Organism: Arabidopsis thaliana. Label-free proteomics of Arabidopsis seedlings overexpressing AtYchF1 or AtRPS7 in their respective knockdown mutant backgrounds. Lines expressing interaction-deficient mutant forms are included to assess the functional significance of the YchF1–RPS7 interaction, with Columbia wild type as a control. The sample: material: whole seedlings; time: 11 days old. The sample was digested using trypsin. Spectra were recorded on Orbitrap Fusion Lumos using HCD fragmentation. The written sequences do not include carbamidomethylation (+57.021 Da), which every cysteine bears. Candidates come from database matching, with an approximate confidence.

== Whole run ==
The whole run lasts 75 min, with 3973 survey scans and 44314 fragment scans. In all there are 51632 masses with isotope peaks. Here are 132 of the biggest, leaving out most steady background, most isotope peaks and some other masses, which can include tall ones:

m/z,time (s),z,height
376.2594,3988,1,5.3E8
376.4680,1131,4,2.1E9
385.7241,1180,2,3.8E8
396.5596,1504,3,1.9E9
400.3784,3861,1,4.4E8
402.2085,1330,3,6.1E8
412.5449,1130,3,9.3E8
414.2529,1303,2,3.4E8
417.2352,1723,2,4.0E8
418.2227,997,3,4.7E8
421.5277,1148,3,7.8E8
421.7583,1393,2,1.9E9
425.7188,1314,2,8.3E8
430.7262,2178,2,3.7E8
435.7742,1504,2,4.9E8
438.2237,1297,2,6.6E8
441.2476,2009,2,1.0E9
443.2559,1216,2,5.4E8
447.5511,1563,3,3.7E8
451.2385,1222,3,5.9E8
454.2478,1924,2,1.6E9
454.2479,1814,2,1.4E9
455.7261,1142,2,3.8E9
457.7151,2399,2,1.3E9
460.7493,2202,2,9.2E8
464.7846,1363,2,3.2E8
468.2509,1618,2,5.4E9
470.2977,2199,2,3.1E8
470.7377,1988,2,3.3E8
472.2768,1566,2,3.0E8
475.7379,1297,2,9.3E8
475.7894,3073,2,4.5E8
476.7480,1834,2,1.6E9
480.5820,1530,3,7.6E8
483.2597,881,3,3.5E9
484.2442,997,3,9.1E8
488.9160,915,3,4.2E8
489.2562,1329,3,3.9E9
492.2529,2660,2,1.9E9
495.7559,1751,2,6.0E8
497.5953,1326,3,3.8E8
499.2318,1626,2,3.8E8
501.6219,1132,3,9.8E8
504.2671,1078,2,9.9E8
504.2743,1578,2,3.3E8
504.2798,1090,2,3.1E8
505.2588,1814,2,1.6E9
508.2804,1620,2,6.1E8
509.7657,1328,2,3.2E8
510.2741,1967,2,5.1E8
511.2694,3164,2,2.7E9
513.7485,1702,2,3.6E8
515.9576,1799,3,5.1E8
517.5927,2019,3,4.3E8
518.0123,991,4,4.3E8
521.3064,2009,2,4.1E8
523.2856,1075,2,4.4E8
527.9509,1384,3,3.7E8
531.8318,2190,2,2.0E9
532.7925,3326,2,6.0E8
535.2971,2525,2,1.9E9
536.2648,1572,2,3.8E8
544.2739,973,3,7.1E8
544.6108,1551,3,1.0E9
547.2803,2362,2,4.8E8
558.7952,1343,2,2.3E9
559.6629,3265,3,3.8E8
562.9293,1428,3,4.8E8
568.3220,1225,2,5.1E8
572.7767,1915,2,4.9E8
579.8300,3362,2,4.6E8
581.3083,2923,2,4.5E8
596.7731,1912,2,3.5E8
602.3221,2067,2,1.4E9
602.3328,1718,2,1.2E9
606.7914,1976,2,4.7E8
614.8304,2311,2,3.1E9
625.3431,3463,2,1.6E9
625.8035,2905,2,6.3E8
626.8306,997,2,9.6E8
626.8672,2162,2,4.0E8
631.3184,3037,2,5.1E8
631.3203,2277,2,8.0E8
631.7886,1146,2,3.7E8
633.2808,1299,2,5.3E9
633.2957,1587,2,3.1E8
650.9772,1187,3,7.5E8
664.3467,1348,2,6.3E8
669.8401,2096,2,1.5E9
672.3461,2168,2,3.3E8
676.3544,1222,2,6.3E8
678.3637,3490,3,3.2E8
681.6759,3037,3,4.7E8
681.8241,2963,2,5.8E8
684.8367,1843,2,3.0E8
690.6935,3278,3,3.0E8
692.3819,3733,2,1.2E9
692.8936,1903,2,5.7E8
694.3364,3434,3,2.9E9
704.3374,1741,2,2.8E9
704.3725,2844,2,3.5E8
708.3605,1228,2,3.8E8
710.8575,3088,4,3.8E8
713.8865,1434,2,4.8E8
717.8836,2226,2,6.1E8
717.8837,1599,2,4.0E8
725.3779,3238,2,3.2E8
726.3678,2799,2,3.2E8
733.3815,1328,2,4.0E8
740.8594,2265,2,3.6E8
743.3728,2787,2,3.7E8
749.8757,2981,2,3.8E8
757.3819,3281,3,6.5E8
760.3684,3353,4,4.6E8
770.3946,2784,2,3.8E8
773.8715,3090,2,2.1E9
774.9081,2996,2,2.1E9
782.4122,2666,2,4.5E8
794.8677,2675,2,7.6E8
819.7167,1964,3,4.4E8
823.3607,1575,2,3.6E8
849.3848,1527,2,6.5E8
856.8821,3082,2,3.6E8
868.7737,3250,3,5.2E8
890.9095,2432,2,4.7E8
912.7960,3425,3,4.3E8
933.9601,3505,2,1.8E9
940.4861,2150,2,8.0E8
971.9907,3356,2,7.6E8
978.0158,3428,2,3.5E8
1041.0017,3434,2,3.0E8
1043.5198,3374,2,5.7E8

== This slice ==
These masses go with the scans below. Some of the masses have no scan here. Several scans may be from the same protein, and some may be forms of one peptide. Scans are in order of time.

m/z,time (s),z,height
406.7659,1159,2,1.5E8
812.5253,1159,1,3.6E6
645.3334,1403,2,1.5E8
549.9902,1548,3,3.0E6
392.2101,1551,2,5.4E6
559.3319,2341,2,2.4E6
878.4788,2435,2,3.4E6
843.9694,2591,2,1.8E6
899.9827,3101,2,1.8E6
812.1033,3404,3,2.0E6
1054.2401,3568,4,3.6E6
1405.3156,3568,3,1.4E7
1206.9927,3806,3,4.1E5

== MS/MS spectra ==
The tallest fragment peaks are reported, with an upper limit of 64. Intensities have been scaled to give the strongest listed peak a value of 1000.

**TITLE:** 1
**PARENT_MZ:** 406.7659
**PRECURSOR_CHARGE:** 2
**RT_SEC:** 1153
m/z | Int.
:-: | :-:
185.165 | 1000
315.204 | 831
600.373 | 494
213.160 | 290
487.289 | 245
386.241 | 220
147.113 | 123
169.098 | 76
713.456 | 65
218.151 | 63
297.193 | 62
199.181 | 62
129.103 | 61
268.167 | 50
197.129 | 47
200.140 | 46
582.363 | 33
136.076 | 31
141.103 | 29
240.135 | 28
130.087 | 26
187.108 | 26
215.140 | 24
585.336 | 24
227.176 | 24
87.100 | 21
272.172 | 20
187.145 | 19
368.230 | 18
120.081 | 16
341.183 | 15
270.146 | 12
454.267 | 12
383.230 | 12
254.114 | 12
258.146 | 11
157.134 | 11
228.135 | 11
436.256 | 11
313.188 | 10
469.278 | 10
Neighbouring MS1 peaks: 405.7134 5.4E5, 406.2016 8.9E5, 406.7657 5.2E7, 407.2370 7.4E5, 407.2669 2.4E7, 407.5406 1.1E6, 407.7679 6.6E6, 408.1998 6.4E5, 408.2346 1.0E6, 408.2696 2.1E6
Top hit: VIITAPAK (confidence 99%)
From: Glyceraldehyde-3-phosphate dehydrogenase GAPB, chloroplastic (GAPB, P25857)
Fragment assignments:
y1-H2O: 129.103
y1-NH3: 130.087
internal AP-CO: 141.103
y1: 147.113
internal AP: 169.098
a2: 185.165
internal IT-CO: 187.145
internal IT-H2O: 197.129
internal II-CO: 199.181
y2-H2O: 200.140
b2: 213.160
internal IT: 215.140
y2: 218.151
internal II: 227.176
internal APA: 240.135
internal TAP: 270.146
y3-H2O: 297.193
y3: 315.204
internal TAPA: 341.183
y4-H2O: 368.230
internal ITAP: 383.230
y4: 386.241
y5-H2O: 469.278
y5: 487.289
y6-H2O: 582.363
y6: 600.373
y7: 713.456

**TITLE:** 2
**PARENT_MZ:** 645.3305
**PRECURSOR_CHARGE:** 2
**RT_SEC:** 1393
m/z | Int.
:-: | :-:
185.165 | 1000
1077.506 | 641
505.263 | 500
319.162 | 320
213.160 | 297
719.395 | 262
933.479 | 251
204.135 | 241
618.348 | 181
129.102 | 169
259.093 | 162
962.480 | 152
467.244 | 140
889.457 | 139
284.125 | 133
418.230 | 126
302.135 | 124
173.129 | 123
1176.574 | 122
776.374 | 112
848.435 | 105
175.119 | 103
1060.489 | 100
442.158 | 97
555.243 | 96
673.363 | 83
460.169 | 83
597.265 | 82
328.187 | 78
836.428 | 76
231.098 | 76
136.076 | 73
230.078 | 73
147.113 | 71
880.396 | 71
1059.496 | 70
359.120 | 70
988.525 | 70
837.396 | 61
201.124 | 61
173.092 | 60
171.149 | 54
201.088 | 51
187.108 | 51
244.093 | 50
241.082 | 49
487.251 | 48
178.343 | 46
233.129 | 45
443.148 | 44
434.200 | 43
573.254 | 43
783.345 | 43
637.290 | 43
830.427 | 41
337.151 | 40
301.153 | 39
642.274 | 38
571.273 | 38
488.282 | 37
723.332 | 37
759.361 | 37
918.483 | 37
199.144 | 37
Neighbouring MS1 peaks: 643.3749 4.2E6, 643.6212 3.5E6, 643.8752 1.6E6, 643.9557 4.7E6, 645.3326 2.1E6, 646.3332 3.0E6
Top hit: IVDNETISVDGK (confidence 99%)
From: Glyceraldehyde-3-phosphate dehydrogenase GAPB, chloroplastic (GAPB, P25857)
Fragment assignments:
y1-H2O: 129.102
y1: 147.113
internal IS-CO: 173.129
a2: 185.165
y2-NH3: 187.108
internal IS: 201.124
y2: 204.135
b2: 213.160
internal DN: 230.078
internal ET: 231.098
internal NE: 244.093
y3-H2O: 301.153
y3-NH3: 302.135
y3: 319.162
b3: 328.187
internal DNE: 359.120
y4: 418.230
internal DNET: 460.169
y5-H2O: 487.251
y5: 505.263
b5: 571.273
y6: 618.348
y7: 719.395
y8-H2O: 830.427
y8: 848.435
y9: 962.480
y10-H2O: 1059.496
y10-NH3: 1060.489
y10: 1077.506
y11: 1176.574

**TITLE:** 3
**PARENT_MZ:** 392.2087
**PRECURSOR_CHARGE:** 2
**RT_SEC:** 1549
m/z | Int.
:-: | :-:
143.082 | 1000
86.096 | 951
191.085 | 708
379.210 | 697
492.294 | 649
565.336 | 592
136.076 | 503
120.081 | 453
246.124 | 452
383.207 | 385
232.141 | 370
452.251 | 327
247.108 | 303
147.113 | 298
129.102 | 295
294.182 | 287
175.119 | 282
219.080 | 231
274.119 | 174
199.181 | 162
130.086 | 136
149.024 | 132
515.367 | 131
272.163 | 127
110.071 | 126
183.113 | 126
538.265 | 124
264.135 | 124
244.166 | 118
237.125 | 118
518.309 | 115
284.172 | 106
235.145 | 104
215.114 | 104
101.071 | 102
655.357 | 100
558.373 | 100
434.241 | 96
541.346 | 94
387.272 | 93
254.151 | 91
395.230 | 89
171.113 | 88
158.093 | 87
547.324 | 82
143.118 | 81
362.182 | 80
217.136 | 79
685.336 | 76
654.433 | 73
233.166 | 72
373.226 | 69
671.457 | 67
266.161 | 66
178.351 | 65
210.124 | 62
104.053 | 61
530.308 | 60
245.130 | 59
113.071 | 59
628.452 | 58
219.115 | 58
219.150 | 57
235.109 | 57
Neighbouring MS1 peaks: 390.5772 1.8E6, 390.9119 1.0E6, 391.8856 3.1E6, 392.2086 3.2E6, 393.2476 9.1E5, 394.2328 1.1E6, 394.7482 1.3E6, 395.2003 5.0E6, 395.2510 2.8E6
Top hit: SMLGTFK (confidence 99%)
From: Glyceraldehyde-3-phosphate dehydrogenase GAPB, chloroplastic (GAPB, P25857)
Fragment assignments:
imm(L/I): 86.096
imm(M): 104.053
imm(F): 120.081
y1-H2O: 129.102
y1-NH3: 130.086
y1: 147.113
a2: 191.085
b2: 219.080
internal LGT-H2O: 254.151
internal LGT: 272.163
y2: 294.182
precursor-H2O^2: 383.207
y3: 395.230
y4-H2O: 434.241
y4: 452.251
y5-H2O: 547.324
y5: 565.336

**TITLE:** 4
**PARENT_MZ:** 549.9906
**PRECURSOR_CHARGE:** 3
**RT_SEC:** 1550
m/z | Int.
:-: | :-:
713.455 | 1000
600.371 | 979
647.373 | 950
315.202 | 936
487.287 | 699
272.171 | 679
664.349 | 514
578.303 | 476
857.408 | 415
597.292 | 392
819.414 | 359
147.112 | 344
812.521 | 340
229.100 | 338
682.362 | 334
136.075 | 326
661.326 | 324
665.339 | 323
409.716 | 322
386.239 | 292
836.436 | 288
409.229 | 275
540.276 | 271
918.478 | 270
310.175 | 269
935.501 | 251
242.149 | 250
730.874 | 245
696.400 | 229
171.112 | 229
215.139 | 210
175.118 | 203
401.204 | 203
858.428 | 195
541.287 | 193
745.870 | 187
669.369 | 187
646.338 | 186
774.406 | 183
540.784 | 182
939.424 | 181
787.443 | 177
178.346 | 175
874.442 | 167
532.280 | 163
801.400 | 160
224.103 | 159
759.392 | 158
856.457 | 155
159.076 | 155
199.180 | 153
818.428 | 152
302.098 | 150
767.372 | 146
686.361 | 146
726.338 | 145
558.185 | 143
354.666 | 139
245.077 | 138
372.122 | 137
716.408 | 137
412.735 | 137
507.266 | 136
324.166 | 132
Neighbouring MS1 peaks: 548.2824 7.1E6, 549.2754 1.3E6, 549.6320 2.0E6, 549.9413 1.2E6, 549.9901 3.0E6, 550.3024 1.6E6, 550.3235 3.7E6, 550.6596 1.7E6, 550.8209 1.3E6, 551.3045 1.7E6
Top hit: unknown

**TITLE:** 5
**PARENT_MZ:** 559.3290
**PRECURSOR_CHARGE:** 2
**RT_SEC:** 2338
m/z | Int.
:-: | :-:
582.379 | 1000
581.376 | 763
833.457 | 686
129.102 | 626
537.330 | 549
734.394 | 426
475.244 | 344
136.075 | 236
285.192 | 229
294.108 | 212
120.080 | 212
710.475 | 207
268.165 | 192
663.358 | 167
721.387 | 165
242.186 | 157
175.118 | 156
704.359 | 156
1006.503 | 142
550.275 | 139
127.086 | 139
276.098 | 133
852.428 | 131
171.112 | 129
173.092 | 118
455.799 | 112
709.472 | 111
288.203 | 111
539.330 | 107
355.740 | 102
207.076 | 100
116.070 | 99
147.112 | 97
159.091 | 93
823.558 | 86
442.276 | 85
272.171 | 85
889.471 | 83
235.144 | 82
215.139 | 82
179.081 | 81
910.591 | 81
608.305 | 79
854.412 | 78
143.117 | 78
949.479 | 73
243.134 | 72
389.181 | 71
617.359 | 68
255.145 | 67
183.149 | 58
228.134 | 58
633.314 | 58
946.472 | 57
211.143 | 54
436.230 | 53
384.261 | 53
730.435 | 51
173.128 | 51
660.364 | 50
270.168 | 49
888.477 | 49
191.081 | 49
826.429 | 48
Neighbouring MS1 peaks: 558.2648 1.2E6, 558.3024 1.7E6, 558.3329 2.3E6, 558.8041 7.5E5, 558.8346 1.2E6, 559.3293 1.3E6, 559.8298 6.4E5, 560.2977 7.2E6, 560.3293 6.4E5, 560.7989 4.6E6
Top hit: (carb)-LKVAINGFGR (confidence 30%); or (carb)-IKVAINGFGR (confidence 30%); or LK(carb)VAINGFGR (confidence 30%)
From: Glyceraldehyde-3-phosphate dehydrogenase GAPB, chloroplastic (GAPB, P25857) (or a close relative)
Fragment assignments, taking the likeliest candidate:
imm(F): 120.080
a1: 129.102
y1: 175.118
b2-NH3: 268.165
b2: 285.192
b3: 384.261
y4: 436.230
y5: 550.275
y6: 663.358
y7: 734.394
y8: 833.457

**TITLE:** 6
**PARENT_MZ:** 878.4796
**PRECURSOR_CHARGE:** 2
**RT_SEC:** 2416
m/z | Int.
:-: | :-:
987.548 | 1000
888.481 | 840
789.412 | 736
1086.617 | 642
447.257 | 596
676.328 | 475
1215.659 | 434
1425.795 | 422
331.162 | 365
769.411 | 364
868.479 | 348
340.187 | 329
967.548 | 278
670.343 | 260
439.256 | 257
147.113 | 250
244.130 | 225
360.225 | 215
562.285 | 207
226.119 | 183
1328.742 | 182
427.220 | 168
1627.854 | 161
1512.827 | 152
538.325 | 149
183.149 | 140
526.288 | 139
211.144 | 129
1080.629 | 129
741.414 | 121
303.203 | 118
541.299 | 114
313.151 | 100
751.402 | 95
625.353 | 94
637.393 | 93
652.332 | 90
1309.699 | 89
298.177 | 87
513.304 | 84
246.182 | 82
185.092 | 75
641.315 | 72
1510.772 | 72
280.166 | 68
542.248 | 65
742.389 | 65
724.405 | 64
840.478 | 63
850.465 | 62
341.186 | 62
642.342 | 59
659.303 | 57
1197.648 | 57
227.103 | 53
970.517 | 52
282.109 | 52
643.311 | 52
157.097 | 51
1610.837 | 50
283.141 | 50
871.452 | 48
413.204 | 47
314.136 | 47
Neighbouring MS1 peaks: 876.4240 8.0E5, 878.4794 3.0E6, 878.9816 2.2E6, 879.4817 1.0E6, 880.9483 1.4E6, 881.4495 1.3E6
Top hit: KDSPLEVVVLNDSGGVK (confidence 99%)
From: Glyceraldehyde-3-phosphate dehydrogenase GAPB, chloroplastic (GAPB, P25857)
Fragment assignments:
y1: 147.113
internal GV: 157.097
internal PL-CO: 183.149
internal SP: 185.092
internal PL: 211.144
b2-H2O: 226.119
b2-NH3: 227.103
b2: 244.130
y2: 246.182
internal SPL-H2O: 280.166
internal SPL: 298.177
y3: 303.203
b3-H2O: 313.151
b3-NH3: 314.136
b3: 331.162
internal PLE: 340.187
y4: 360.225
internal DSPL: 413.204
internal SPLE: 427.220
internal PLEV: 439.256
y5: 447.257
a5: 513.304
internal PLEVV: 538.325
b5: 541.299
y6: 562.285
internal PLEVVV: 637.393
b6-H2O: 652.332
y7-NH3: 659.303
b6: 670.343
y7: 676.328
a7: 741.414
b7-H2O: 751.402
b7: 769.411
y8: 789.412
a8: 840.478
b8-H2O: 850.465
b8: 868.479
y9-NH3: 871.452
y9: 888.481
b9: 967.548
y10-NH3: 970.517
y10: 987.548
b10: 1080.629
y11: 1086.617
y12-H2O: 1197.648
y12: 1215.659
b12: 1309.699
y13: 1328.742
y14: 1425.795
b15: 1510.772
y15: 1512.827
y16-NH3: 1610.837
y16: 1627.854

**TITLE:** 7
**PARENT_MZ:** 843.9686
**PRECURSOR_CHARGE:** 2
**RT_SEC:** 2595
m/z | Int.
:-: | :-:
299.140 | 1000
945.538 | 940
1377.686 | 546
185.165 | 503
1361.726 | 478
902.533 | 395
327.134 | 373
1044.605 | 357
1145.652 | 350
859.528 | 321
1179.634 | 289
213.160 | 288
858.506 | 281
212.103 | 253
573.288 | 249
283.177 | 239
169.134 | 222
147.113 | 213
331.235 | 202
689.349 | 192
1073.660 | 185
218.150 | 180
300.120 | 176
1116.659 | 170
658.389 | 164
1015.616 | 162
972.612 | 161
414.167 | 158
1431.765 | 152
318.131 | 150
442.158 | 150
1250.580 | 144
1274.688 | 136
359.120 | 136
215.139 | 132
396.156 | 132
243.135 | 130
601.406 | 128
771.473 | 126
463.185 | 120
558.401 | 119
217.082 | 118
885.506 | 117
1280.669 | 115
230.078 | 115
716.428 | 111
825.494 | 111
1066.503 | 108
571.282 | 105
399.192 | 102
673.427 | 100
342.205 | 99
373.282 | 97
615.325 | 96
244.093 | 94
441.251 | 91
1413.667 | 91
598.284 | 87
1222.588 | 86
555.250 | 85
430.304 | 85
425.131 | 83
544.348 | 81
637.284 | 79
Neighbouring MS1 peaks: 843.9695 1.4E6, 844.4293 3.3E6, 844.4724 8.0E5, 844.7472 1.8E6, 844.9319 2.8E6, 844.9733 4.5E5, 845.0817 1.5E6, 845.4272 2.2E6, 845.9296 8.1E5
Compared with scan 2, the neutral mass is about 397.28 Da heavier. The peaks in common include scan 2's b2, b5 and y1. Moved by the same mass: scan 2's y2 to 601.406 (y5 here), y3 to 716.428 (y6 here), y5 to 902.533 (y8 here), y6 to 1015.616 (y9 here), y7 to 1116.659 (y10 here).
Top hit: IVDNETISVDGK(carb)LIK (confidence 90%)
From: Glyceraldehyde-3-phosphate dehydrogenase GAPB, chloroplastic (GAPB, P25857)
Fragment assignments:
y1: 147.113
a2: 185.165
b2: 213.160
y3: 373.282
b5: 571.282
y5: 601.406
y6: 716.428
y8-NH3: 885.506
y8: 902.533
y9: 1015.616
y10: 1116.659

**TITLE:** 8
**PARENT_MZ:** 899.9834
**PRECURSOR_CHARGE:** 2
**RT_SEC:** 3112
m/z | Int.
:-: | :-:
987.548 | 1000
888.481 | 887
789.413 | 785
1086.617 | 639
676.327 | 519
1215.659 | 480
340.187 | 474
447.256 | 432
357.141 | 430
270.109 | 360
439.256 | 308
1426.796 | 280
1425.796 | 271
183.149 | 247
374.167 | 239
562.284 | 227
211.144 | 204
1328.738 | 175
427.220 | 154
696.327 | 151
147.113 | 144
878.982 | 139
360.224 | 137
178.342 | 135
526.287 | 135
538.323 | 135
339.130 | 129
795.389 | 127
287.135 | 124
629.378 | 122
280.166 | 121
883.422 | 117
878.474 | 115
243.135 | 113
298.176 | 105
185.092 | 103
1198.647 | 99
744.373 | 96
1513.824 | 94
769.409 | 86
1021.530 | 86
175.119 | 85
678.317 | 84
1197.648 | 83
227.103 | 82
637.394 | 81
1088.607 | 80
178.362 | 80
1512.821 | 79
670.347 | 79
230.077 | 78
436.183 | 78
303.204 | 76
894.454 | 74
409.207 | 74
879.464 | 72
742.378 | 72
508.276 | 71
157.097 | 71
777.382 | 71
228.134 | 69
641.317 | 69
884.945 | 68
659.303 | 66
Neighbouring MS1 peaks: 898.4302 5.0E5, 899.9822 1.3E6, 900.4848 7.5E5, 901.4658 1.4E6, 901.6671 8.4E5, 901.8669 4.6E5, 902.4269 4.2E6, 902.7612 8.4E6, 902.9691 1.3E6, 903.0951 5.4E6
Relative to scan 6, this peptide measures about 43.01 Da heavier. The peaks in common include scan 6's y8, y9, y10, y11, y12, y13, y14 and y15. Shifted by that mass: scan 6's b2 to 287.135, b3 to 374.167.
Top hit: (carb)-KDSPLEVVVLNDSGGVK (confidence 55%); or K(carb)DSPLEVVVLNDSGGVK (confidence 35%)
From: Glyceraldehyde-3-phosphate dehydrogenase GAPB, chloroplastic (GAPB, P25857)
Fragment assignments, taking the likeliest candidate:
y1: 147.113
internal GV: 157.097
internal PL-CO: 183.149
internal SP: 185.092
internal PL: 211.144
internal LN: 228.134
internal ND: 230.077
internal LE: 243.135
b2-NH3: 270.109
internal SPL-H2O: 280.166
b2: 287.135
internal SPL: 298.176
y3: 303.204
internal PLE: 340.187
b3-NH3: 357.141
y4: 360.224
b3: 374.167
internal SPLE: 427.220
internal PLEV: 439.256
y5: 447.256
internal PLEVV: 538.323
y6: 562.284
internal PLEVVV: 637.394
y7-NH3: 659.303
y7: 676.327
b6-NH3: 696.327
y8: 789.413
b7-NH3: 795.389
y9: 888.481
b8-NH3: 894.454
y10: 987.548
y11: 1086.617
y12-H2O: 1197.648
y12-H2O isotope: 1198.647
y12: 1215.659
y13: 1328.738
y14: 1425.796
y14 isotope: 1426.796
y15: 1512.821
y15 isotope: 1513.824

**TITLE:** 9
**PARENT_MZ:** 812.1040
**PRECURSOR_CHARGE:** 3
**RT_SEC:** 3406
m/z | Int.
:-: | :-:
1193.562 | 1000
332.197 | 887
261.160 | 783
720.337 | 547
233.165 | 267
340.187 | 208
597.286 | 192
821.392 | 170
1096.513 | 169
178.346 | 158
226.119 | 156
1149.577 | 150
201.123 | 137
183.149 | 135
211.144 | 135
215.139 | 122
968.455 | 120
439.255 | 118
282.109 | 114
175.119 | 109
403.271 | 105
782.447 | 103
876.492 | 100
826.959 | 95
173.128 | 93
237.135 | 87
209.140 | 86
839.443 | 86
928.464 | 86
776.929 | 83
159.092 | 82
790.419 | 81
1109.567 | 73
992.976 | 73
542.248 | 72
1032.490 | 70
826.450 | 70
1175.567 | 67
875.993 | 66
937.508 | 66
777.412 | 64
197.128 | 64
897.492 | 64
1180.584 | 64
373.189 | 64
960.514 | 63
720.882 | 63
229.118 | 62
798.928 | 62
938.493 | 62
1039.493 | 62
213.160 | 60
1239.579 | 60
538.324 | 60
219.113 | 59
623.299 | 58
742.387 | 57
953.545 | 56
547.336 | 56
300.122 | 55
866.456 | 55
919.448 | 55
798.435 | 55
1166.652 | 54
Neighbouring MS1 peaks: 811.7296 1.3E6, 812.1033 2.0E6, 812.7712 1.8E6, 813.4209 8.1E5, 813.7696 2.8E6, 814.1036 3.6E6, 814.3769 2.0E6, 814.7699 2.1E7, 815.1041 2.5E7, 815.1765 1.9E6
Top hit: DSPLEVVVLNDSGGVK(carb)NASHLLK (confidence 40%)
From: Glyceraldehyde-3-phosphate dehydrogenase GAPB, chloroplastic (GAPB, P25857), if the peptide is right
Fragment assignments:
b3-H2O: 282.109
b3: 300.122
b5: 542.248
b6-H2O: 623.299
y7: 782.447
y15^2: 798.435
b8: 839.443
y17^2: 897.492
b18^2: 919.448
y18-NH3^2: 938.493
y8: 953.545
y11: 1166.652

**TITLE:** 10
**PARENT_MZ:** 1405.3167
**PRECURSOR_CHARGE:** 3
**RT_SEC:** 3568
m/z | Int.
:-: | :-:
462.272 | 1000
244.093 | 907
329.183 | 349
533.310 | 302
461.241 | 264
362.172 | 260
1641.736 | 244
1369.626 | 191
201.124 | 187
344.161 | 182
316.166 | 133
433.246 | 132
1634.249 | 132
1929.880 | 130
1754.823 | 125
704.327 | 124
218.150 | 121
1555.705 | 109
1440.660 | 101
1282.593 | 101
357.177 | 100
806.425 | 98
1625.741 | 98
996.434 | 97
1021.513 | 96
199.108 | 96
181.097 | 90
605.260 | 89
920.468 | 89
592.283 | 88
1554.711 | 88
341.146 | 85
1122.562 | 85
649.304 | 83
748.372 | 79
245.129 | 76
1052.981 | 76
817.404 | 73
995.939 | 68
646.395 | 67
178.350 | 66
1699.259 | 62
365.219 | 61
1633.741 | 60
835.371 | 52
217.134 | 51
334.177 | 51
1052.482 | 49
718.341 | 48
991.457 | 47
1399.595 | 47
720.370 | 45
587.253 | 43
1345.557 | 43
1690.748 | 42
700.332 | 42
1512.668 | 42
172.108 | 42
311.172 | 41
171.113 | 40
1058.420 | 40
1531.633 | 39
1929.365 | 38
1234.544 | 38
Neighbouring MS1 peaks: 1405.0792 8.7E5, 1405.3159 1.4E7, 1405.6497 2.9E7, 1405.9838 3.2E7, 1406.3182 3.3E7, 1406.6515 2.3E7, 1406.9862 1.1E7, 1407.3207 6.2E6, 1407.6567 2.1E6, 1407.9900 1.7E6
Top hit: GADIPTYVMGVNEQDYGHDVANIISNASCTTNCLAPFAK (confidence 99%)
From: Glyceraldehyde-3-phosphate dehydrogenase GAPB, chloroplastic (GAPB, P25857)
Fragment assignments:
internal VA: 171.113
internal PT-H2O: 181.097
internal PT: 199.108
y2-NH3: 201.124
internal PF-CO: 217.134
y2: 218.150
b3: 244.093
internal PF: 245.129
internal APF: 316.166
a4: 329.183
internal PTY-H2O: 344.161
b4: 357.177
internal PTY: 362.172
y3: 365.219
internal PTYV: 461.241
y4: 462.272
y5: 533.310
internal PTYVM: 592.283
y6: 646.395
internal PTYVMG: 649.304
b7-H2O: 700.332
b7: 718.341
y7: 806.425
b8: 817.404
y8: 920.468
y9: 1021.513
y10: 1122.562
y11: 1282.593
y12: 1369.626
y13: 1440.660
y14: 1554.711
y28^2: 1555.705
y30^2: 1633.741
y30^2 isotope: 1634.249
y15: 1641.736
y31-NH3^2: 1690.748
y31^2: 1699.259
y16: 1754.823

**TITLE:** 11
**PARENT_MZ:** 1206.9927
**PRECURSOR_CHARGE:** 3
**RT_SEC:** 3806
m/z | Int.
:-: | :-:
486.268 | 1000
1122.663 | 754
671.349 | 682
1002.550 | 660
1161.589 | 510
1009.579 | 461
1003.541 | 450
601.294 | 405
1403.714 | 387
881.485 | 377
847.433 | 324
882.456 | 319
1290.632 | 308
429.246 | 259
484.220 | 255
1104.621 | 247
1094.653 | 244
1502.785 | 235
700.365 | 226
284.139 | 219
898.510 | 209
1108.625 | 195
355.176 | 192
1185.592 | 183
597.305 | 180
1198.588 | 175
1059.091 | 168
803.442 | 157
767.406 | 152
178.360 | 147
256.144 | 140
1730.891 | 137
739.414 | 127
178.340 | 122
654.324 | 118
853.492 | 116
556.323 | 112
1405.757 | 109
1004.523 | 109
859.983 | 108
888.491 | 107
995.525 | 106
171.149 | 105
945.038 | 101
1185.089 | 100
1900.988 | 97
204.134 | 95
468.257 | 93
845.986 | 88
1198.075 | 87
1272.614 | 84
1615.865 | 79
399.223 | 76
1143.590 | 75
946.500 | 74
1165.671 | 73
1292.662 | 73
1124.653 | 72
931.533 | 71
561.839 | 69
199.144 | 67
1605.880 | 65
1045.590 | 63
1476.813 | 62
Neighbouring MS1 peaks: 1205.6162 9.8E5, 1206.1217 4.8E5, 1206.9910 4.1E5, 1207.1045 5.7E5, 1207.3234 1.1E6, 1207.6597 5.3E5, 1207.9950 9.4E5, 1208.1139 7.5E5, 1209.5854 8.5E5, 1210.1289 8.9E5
Top hit: VVSNRDPLKLPWAELGIDIVIEGTGVFVDGPGAGK (confidence 99%)
From: Glyceraldehyde-3-phosphate dehydrogenase GAPB, chloroplastic (GAPB, P25857)
Fragment assignments:
a2: 171.149
b2: 199.144
y2: 204.134
internal PW-CO: 256.144
internal PW: 284.139
internal PWA: 355.176
internal LGID: 399.223
y5: 429.246
internal PWAE: 484.220
y6: 486.268
b5: 556.323
b10^2: 561.839
internal PWAEL: 597.305
y7: 601.294
b6-NH3: 654.324
b6: 671.349
y8: 700.365
b14^2: 803.442
y9: 847.433
a8: 853.492
b15^2: 859.983
b8: 881.485
b16^2: 888.491
b17^2: 945.038
y10: 946.500
b18^2: 1002.550
b9: 1009.579
b19^2: 1059.091
b20^2: 1108.625
b10: 1122.663
y13: 1161.589
y14-H2O: 1272.614
y14: 1290.632
y15: 1403.714
y16: 1502.785
b14: 1605.880
y17: 1615.865
y18: 1730.891
y20: 1900.988

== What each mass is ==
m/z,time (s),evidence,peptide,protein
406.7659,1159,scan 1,VIITAPAK,GAPB
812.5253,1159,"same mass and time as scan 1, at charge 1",VIITAPAK,GAPB
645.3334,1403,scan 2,IVDNETISVDGK,GAPB
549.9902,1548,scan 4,unknown,-
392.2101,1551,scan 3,SMLGTFK,GAPB
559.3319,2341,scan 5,(carb)-LKVAINGFGR (site uncertain),GAPB (or a close relative)
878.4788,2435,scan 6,KDSPLEVVVLNDSGGVK,GAPB
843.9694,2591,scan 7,IVDNETISVDGK(carb)LIK,GAPB
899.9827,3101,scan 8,(carb)-KDSPLEVVVLNDSGGVK (site uncertain),GAPB
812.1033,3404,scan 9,DSPLEVVVLNDSGGVK(carb)NASHLLK (only a guess),"GAPB, if the peptide is right"
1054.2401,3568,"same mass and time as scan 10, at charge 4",GADIPTYVMGVNEQDYGHDVANIISNASCTTNCLAPFAK,GAPB
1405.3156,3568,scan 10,GADIPTYVMGVNEQDYGHDVANIISNASCTTNCLAPFAK,GAPB
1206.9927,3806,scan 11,VVSNRDPLKLPWAELGIDIVIEGTGVFVDGPGAGK,GAPB

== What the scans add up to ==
- Scans 1, 2, 3, 5, 6, 7, 8, 10 and 11: 8 peptides of Glyceraldehyde-3-phosphate dehydrogenase GAPB, chloroplastic (GAPB, P25857). These scans cover residues 82-91, 104-120, 130-136, 141-190 and 199-245 of its 447 residues. 1 of the peptides could also come from a close relative. Scan 9 may belong here too.